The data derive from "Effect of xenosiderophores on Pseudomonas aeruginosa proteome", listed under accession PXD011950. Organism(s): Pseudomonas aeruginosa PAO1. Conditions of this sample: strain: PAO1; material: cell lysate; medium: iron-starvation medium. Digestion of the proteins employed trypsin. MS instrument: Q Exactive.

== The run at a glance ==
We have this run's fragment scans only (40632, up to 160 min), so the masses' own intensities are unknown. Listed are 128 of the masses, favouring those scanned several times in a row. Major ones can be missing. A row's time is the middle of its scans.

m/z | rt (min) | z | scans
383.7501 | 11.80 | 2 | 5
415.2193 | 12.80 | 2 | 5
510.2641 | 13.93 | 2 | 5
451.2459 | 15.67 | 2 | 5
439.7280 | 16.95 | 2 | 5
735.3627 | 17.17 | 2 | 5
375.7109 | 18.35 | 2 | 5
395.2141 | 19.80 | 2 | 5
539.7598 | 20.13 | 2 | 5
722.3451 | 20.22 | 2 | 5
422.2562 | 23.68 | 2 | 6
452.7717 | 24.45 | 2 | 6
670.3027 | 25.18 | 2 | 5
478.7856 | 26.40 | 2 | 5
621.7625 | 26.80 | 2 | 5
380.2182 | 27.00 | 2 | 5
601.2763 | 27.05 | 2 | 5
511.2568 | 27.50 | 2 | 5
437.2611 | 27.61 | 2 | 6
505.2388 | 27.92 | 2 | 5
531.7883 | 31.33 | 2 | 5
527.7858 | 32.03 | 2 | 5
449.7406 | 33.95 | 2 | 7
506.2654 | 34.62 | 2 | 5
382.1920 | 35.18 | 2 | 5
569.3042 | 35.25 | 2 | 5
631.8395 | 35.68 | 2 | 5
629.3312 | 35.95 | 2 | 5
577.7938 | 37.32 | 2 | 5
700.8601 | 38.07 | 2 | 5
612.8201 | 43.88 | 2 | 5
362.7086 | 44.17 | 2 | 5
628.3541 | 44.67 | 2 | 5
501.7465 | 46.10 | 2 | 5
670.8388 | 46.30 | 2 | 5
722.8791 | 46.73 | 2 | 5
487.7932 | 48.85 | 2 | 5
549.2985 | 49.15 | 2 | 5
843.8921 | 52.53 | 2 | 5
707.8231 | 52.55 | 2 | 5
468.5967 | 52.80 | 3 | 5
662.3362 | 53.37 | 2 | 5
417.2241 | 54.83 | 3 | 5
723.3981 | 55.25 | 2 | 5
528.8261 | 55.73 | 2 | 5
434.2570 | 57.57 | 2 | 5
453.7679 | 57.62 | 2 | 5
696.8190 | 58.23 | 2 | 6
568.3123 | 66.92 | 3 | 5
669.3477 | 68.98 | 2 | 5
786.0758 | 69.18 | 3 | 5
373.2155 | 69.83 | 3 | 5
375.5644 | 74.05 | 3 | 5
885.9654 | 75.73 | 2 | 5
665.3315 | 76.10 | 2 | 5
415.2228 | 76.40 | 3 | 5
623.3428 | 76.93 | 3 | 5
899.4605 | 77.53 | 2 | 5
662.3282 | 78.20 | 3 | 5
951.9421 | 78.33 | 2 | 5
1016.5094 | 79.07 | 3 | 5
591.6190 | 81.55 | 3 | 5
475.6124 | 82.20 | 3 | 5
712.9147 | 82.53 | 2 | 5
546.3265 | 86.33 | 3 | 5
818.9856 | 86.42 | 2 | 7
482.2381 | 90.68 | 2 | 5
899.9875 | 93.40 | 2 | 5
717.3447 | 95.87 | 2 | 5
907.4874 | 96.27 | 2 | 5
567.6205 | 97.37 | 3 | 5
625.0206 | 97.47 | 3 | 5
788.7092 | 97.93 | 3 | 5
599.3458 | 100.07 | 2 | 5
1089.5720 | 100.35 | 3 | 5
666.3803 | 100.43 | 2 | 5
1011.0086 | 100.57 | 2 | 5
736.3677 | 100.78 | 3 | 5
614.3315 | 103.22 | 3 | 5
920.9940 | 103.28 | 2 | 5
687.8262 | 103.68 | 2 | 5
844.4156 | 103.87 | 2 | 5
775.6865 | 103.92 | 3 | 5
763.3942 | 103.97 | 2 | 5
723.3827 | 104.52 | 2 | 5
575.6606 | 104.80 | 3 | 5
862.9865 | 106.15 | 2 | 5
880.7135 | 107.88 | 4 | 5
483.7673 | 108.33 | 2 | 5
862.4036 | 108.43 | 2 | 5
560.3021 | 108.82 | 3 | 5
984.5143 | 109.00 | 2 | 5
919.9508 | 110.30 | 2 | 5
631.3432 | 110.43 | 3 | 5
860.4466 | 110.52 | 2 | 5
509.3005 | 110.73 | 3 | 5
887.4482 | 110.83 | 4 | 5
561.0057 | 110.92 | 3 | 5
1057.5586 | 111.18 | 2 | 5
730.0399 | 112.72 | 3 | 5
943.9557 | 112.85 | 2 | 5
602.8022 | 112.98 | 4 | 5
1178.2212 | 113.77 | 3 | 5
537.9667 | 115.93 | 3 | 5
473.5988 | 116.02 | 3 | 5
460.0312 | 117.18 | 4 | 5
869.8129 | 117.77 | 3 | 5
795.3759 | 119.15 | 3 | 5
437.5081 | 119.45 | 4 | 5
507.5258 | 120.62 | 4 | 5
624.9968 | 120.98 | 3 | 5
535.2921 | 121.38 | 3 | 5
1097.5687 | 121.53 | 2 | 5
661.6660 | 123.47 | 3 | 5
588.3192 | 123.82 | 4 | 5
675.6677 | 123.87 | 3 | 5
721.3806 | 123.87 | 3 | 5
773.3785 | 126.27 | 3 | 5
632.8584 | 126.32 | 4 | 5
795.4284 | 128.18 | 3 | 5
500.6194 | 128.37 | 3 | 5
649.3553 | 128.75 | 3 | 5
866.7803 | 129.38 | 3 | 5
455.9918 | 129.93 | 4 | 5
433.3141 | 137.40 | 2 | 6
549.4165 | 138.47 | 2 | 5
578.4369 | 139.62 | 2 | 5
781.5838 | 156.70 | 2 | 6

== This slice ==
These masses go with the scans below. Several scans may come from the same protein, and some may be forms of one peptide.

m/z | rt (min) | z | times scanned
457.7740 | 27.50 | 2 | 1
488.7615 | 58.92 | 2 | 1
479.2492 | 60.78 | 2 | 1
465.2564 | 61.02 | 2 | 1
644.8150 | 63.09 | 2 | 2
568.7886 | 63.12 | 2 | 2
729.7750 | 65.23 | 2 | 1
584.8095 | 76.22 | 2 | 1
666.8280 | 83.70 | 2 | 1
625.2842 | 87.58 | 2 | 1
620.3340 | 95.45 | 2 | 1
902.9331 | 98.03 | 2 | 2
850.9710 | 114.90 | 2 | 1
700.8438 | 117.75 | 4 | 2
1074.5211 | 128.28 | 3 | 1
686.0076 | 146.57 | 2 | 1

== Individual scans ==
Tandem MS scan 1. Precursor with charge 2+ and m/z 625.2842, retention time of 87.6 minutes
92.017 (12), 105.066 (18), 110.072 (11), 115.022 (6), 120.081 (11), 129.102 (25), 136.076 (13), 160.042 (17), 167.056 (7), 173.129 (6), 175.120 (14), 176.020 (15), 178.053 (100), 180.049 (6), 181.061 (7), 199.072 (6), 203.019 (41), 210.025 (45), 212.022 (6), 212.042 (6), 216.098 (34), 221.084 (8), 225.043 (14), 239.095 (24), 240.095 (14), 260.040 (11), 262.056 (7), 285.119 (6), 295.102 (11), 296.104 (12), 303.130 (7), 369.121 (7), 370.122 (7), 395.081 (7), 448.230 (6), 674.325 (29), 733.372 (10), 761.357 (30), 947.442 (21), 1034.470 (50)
Putative peptide: SQSWSPESWR
Confidence: 0.99
From: Phospho-2-dehydro-3-deoxyheptonate aldolase (PA2843, Q9I000)
Ions assigned: y8 = 1034.470; b2 = 216.098; y6 = 761.357; y5 = 674.325; y7 = 947.442; y1 = 175.120; b3 = 303.130; b3-H2O = 285.119; y3 = 448.230; b2-NH3 = 199.072

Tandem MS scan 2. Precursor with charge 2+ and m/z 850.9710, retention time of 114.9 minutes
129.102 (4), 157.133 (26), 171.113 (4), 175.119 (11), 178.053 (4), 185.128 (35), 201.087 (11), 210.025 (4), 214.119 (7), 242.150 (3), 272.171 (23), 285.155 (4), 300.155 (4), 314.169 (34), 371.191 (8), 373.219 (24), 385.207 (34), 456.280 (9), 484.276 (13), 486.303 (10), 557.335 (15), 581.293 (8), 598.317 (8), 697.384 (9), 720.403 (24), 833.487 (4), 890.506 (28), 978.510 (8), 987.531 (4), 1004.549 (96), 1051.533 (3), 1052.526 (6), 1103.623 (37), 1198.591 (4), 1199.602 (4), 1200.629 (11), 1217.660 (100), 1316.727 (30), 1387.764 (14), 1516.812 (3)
Putative peptide: ALEAVNVNGLYALTPR
Confidence: 0.99
From: Chain-length determining protein (PA0938, Q9I520)
Ions assigned: y11 = 1217.660; y9 = 1004.549; y10 = 1103.623; b2 = 185.128; b3 = 314.169; b4 = 385.207; y12 = 1316.727; y8 = 890.506; a2 = 157.133; y6 = 720.403; y3 = 373.219; y2 = 272.171; y5 = 557.335; y13 = 1387.764; b5 = 484.276; y11-NH3 = 1200.629; y1 = 175.119; int(EA) = 201.087; y4 = 486.303; a5 = 456.280; b7 = 697.384; b6-NH3 = 581.293; b6 = 598.317; int(VN) = 214.119; int(EAV) = 300.155; int(AVN) = 285.155; int(AV) = 171.113; y9-NH3 = 987.531; y7 = 833.487; y14 = 1516.812

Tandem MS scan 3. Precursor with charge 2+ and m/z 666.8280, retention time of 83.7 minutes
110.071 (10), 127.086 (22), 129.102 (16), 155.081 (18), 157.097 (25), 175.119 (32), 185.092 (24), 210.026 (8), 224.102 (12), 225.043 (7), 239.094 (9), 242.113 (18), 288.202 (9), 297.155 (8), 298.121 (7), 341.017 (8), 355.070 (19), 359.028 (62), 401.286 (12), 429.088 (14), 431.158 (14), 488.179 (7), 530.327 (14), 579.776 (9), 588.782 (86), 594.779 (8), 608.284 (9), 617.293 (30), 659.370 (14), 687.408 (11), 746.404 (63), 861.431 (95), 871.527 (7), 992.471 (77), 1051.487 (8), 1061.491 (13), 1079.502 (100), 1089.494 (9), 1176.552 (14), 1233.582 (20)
Putative peptide: VGPSMDSEELIR
Confidence: 0.99
From: Phospho-2-dehydro-3-deoxyheptonate aldolase (PA2843, Q9I000)
Ions assigned: y9 = 1079.502; y7 = 861.431; y10^2+ = 588.782; y8 = 992.471; y6 = 746.404; y1 = 175.119; y11^2+ = 617.293; b2 = 157.097; int(PS) = 185.092; int(GP-CO) = 127.086; y11 = 1233.582; int(GP) = 155.081; int(GPS) = 242.113; a2 = 129.102; y10 = 1176.552; y4 = 530.327; int(PSMD) = 431.158; y5 = 659.370; y9-H2O = 1061.491; y3 = 401.286; int(GPS-H2O) = 224.102; y11-H2O^2+ = 608.284; y2 = 288.202; y10-H2O^2+ = 579.776

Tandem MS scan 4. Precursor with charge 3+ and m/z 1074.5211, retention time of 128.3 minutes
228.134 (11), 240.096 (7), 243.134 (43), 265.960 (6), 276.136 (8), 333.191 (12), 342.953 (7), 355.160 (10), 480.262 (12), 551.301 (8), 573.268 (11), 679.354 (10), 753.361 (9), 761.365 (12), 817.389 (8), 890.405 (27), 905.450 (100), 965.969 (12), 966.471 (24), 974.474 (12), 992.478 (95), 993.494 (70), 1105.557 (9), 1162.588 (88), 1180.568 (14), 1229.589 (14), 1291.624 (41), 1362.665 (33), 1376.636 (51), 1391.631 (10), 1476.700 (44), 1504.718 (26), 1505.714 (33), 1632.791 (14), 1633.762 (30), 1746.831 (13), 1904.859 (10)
Putative peptide: LEYFEAHPELFQQLNAEGLSPEQAFWK
Confidence: 0.99
From: Chain-length determining protein (PA0938, Q9I520)
Ions assigned: y7 = 905.450; y8 = 992.478; y10 = 1162.588; b11 = 1376.636; y13 = 1476.700; b2 = 243.134; y11 = 1291.624; y12 = 1362.665; b12 isotope = 1505.714; b7 = 890.405; b12 = 1504.718; b16^2+ isotope = 966.471; b10 = 1229.589; b13 = 1632.791; y2 = 333.191; b16^2+ = 965.969; y3 = 480.262; y8-H2O = 974.474; int(LN) = 228.134; int(PEQAF) = 573.268; int(PEQ) = 355.160; y5 = 679.354; y9 = 1105.557; y4 = 551.301; int(FQ) = 276.136

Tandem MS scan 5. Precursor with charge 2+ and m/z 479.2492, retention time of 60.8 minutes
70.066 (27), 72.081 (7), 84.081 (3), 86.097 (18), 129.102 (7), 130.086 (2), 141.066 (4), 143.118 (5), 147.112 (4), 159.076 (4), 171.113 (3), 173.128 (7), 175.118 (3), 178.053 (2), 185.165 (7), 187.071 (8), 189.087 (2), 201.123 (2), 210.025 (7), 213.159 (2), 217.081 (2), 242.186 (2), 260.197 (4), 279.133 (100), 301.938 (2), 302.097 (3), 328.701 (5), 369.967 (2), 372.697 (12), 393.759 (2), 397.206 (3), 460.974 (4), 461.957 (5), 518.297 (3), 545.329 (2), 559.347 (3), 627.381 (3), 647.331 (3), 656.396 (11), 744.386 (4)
Putative peptide: ADDPGLELK
Confidence: 0.99
From: Indole-3-glycerol phosphate synthase (trpC, P20577)
Ions assigned: immonium P = 70.066; immonium L/I = 86.097; y6 = 656.396; b2 = 187.071; y1-H2O = 129.102; y6^2+ = 328.701; a2 = 159.076; y1 = 147.112; y2 = 260.197; immonium K-NH3 = 84.081; b3 = 302.097; int(PGLE) = 397.206; y5 = 559.347; y1-NH3 = 130.086; y2-H2O = 242.186

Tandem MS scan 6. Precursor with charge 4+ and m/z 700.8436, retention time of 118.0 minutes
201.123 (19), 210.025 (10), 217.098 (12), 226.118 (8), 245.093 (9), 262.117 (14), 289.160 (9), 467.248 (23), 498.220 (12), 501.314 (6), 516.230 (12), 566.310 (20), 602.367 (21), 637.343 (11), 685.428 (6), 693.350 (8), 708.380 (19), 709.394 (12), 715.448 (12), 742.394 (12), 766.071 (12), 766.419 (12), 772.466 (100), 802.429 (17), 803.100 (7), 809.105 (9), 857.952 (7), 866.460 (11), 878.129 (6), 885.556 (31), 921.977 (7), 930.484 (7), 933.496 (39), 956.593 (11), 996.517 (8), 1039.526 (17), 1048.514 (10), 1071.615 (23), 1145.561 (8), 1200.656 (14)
Putative peptide: FNQDAFSMQQADLKKDPQAAPFFR
Confidence: 0.99
From: Chain-length determining protein (PA0938, Q9I520)
Ions assigned: y8 = 933.496; y8^2+ = 467.248; y4 = 566.310; y6 = 708.380; y18^2+ = 1039.526; y14^2+ = 802.429; b2 = 262.117; y12^2+ = 709.394; y15^2+ = 866.460; y5 = 637.343; y9 = 1048.514; b2-NH3 = 245.093; y18^3+ = 693.350; y16-NH3^2+ = 921.977; y16^2+ = 930.484; y15-NH3^2+ = 857.952

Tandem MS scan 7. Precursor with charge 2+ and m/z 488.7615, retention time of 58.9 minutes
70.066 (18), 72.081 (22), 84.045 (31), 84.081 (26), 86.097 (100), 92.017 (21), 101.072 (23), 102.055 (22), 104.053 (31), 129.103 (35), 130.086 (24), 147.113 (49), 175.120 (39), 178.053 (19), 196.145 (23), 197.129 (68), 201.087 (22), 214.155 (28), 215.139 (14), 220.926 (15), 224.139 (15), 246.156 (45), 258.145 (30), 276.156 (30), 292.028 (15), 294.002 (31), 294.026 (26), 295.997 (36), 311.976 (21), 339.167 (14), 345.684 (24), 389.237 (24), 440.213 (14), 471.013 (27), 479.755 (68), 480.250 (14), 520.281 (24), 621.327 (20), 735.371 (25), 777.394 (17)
Putative peptide: QLNTMLEK
Confidence: 0.99
From: Regulator of liu genes (liuR, Q9I295)
Ions assigned: immonium L/I = 86.097; precursor-H2O^2+ = 479.755; y1 = 147.113; y1-H2O = 129.103; immonium E-H2O = 84.045; immonium M = 104.053; y2 = 276.156; y2-H2O = 258.145; a2 = 214.155; immonium K-NH3 = 84.081; y6 = 735.371; y1-NH3 = 130.086; y4 = 520.281; y3 = 389.237; a1 = 101.072; immonium E = 102.055; y5 = 621.327; b2-H2O = 224.139; b3-NH3 = 339.167; precursor-NH3^2+ = 480.250; b4-NH3 = 440.213

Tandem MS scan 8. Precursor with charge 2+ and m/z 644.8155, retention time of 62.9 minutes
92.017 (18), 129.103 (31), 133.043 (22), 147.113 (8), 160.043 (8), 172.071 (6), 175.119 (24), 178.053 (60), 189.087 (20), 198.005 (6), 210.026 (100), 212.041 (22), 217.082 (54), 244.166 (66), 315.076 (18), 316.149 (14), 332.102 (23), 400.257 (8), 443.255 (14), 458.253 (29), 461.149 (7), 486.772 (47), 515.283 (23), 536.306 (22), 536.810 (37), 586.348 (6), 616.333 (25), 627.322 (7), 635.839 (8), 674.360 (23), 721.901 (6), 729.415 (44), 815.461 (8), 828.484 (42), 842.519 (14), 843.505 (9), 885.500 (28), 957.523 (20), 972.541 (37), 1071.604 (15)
Putative peptide: none found
Several fragments fit a peptide of similar m/z: SEVSGGGKKPWR, charge 2, m/z 644.34; its peaks: y1 = 175.119; b2 = 217.082; b3 = 316.149; y3 = 458.253; y4 = 586.348; y7 = 828.484; y8 = 885.500; y9 = 972.541; y10 = 1071.604

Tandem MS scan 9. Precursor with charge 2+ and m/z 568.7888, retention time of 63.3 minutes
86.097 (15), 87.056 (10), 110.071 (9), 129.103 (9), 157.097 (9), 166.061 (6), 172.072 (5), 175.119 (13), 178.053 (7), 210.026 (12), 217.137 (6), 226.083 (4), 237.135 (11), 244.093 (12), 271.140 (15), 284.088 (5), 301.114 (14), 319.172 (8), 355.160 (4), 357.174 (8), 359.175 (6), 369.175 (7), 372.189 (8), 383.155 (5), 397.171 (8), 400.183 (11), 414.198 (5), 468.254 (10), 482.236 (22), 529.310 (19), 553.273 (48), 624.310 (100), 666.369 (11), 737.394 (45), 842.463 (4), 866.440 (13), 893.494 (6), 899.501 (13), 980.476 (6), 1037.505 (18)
Putative peptide: VGNELAAYSGR
Confidence: 0.99
From: Chain-length determining protein (PA0938, Q9I520)
Ions assigned: y6 = 624.310; y5 = 553.273; y7 = 737.394; y4 = 482.236; y10 = 1037.505; b3 = 271.140; immonium L/I = 86.097; int(GNE) = 301.114; y8 = 866.440; y1 = 175.119; int(NE) = 244.093; b4 = 400.183; immonium N = 87.056; a2 = 129.103; b2 = 157.097; y3 = 319.172; int(NEL) = 357.174; a4 = 372.189; y9 = 980.476; int(GNEL) = 414.198; b4-NH3 = 383.155; int(GN) = 172.072; int(NE-H2O) = 226.083
Apparently also in the isolation window: IMNIHPGVTR, charge 2, m/z 569.32; its peaks: b3 = 359.175; y5 = 529.310; y6 = 666.369; y8 = 893.494

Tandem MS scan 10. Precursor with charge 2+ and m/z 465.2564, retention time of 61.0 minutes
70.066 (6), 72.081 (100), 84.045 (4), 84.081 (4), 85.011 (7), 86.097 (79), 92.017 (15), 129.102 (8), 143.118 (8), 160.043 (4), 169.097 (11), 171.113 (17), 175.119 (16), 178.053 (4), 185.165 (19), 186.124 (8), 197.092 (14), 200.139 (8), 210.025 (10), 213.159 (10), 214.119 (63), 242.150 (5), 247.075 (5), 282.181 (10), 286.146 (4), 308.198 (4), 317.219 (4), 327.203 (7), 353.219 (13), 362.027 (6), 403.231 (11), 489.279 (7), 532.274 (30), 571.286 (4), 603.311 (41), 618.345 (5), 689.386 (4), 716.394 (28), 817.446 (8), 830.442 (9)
Putative peptide: VNLAEVER
Confidence: 0.99
From: Indole-3-glycerol phosphate synthase (trpC, P20577)
Ions assigned: immonium V = 72.081; immonium L/I = 86.097; b2 = 214.119; y5 = 603.311; y4 = 532.274; y6 = 716.394; y1 = 175.119; b2-NH3 = 197.092; y3 = 403.231; y7 = 830.442; a2 = 186.124; b3 = 327.203; immonium E-H2O = 84.045
Apparently also in the isolation window: LGAASVDLGK, charge 2, m/z 465.76; its peaks: b2 = 171.113; b3 = 242.150; y3 = 317.219; y6 = 618.345; y7 = 689.386; y9 = 817.446

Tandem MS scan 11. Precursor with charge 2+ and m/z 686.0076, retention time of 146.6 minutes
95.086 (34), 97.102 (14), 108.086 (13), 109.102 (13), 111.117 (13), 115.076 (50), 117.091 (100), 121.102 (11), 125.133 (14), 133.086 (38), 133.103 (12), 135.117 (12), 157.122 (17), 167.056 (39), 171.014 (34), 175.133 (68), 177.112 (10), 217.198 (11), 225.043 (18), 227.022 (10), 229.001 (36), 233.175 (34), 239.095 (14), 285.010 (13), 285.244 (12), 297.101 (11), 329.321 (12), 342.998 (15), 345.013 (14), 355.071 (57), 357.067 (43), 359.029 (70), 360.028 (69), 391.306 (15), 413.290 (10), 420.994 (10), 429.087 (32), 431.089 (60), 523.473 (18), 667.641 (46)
Putative peptide: unassigned

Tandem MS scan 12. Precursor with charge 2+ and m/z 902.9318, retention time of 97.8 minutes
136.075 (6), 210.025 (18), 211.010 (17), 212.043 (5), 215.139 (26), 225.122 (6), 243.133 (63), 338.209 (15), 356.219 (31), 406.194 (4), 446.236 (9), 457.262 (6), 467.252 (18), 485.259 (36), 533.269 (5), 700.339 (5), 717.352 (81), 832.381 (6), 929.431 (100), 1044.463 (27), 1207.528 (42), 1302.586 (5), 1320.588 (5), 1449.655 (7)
Putative peptide: ELIELYDPDPSSGNQK
Confidence: 0.99
From: Regulator of liu genes (liuR, Q9I295)
Ions assigned: y9 = 929.431; y7 = 717.352; b2 = 243.133; y11 = 1207.528; b4 = 485.259; b3 = 356.219; y10 = 1044.463; a2 = 215.139; b4-H2O = 467.252; b3-H2O = 338.209; y4 = 446.236; y13 = 1449.655; y8 = 832.381; b2-H2O = 225.122; immonium Y = 136.075; y12-H2O = 1302.586; y12 = 1320.588; y7-NH3 = 700.339; y5 = 533.269

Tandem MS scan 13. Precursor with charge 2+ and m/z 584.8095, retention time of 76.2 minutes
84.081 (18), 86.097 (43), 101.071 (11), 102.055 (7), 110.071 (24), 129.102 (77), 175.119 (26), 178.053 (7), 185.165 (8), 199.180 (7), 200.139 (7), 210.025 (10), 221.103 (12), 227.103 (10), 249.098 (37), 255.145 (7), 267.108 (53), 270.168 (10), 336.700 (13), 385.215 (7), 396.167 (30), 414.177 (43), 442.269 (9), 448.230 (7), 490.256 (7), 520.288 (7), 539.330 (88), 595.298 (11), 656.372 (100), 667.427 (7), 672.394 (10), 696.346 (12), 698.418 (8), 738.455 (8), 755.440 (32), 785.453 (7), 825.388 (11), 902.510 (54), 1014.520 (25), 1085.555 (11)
Putative peptide: EHFVPAEIAR
Confidence: 0.99
From: Indole-3-glycerol phosphate synthase (trpC, P20577)
Ions assigned: y6 = 656.372; y8 = 902.510; b2 = 267.108; immonium L/I = 86.097; b3 = 414.177; b2-H2O = 249.098; y7 = 755.440; b3-H2O = 396.167; y1 = 175.119; immonium H = 110.071; y9^2+ = 520.288; a1 = 102.055
Apparently also in the isolation window: ESQETFWSR, charge 2, m/z 585.27; its peaks: y3 = 448.230; y4 = 595.298; y5 = 696.346; y6 = 825.388

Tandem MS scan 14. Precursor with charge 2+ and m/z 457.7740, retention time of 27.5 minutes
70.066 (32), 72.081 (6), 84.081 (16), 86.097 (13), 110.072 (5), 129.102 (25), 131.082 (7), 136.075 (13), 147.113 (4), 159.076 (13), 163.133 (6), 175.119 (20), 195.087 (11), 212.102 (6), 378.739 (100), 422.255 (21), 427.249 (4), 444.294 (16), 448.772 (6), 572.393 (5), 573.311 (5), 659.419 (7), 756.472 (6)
Putative peptide: ASPSKGVLR
Confidence: 0.99
From: Indole-3-glycerol phosphate synthase (trpC, P20577)
Ions assigned: y7^2+ = 378.739; immonium P = 70.066; y8^2+ = 422.255; y1 = 175.119; immonium K-NH3 = 84.081; y4 = 444.294; immonium L/I = 86.097; b2 = 159.076; a2 = 131.082; y6 = 659.419; precursor-H2O^2+ = 448.772; y7 = 756.472; immonium V = 72.081

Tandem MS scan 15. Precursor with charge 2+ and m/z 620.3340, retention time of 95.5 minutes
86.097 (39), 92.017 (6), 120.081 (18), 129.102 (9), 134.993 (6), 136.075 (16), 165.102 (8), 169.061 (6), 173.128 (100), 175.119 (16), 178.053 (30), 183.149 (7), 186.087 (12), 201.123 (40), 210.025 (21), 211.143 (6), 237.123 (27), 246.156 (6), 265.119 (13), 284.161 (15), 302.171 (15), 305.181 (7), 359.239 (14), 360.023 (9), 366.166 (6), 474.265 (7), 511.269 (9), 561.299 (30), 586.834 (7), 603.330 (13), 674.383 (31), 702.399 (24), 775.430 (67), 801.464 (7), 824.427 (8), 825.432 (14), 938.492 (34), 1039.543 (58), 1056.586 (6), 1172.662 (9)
Putative peptide: SITYTISDLAR
Confidence: 0.99
From: Regulator of liu genes (liuR, Q9I295)
Ions assigned: a2 = 173.128; y7 = 775.430; y9 = 1039.543; b2 = 201.123; immonium L/I = 86.097; y8 = 938.492; y6 = 674.383; y5 = 561.299; int(TY-CO) = 237.123; immonium Y = 136.075; y1 = 175.119; b3 = 302.171; b3-H2O = 284.161; y3 = 359.239; int(TY) = 265.119; y9-H2O^2+ = 511.269; y4 = 474.265; int(TYT) = 366.166; y2 = 246.156

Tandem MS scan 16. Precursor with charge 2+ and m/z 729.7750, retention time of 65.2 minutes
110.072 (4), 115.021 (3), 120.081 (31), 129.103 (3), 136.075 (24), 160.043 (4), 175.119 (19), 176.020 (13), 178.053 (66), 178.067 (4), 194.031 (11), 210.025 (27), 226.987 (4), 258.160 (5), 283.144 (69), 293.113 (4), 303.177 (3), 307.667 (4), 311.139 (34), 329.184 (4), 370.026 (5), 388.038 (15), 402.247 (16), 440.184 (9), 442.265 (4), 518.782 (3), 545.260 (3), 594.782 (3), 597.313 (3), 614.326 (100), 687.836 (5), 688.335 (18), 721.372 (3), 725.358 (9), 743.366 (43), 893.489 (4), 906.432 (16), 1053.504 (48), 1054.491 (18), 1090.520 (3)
Putative peptide: unknown

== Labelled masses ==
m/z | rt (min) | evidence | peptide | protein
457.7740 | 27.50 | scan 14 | ASPSKGVLR | trpC
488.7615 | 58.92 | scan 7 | QLNTMLEK | liuR
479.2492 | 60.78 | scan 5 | ADDPGLELK | trpC
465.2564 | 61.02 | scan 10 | VNLAEVER | trpC
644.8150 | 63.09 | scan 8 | unknown | -
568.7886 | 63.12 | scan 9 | VGNELAAYSGR | Chain-length determining protein (Q9I520)
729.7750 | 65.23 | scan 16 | unknown | -
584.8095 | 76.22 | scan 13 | EHFVPAEIAR | trpC
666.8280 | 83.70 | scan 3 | VGPSMDSEELIR | Phospho-2-dehydro-3-deoxyheptonate aldolase (Q9I000)
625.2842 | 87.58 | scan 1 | SQSWSPESWR | Phospho-2-dehydro-3-deoxyheptonate aldolase (Q9I000)
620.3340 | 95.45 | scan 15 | SITYTISDLAR | liuR
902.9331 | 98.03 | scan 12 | ELIELYDPDPSSGNQK | liuR
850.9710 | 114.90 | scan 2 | ALEAVNVNGLYALTPR | Chain-length determining protein (Q9I520)
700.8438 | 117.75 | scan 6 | FNQDAFSMQQADLKKDPQAAPFFR | Chain-length determining protein (Q9I520)
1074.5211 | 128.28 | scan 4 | LEYFEAHPELFQQLNAEGLSPEQAFWK | Chain-length determining protein (Q9I520)
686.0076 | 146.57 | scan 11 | unknown | -

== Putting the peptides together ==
- Scans 1 and 3: 2 peptides of Phospho-2-dehydro-3-deoxyheptonate aldolase (PA2843, Q9I000). These scans cover residues 2-11 and 290-301 of its 448 residues.
- Scans 2, 4, 6 and 9: 4 peptides of Chain-length determining protein (PA0938, Q9I520). These scans cover residues 65-80 and 86-147 of its 442 residues.
- Scans 5, 10, 13 and 14: 4 peptides of Indole-3-glycerol phosphate synthase (trpC, P20577). These scans cover residues 25-32, 65-83 and 253-261 of its 278 residues.
- Scans 7, 12 and 15: 3 peptides of Regulator of liu genes (liuR, Q9I295). These scans cover residues 2-12 and 67-90 of its 134 residues.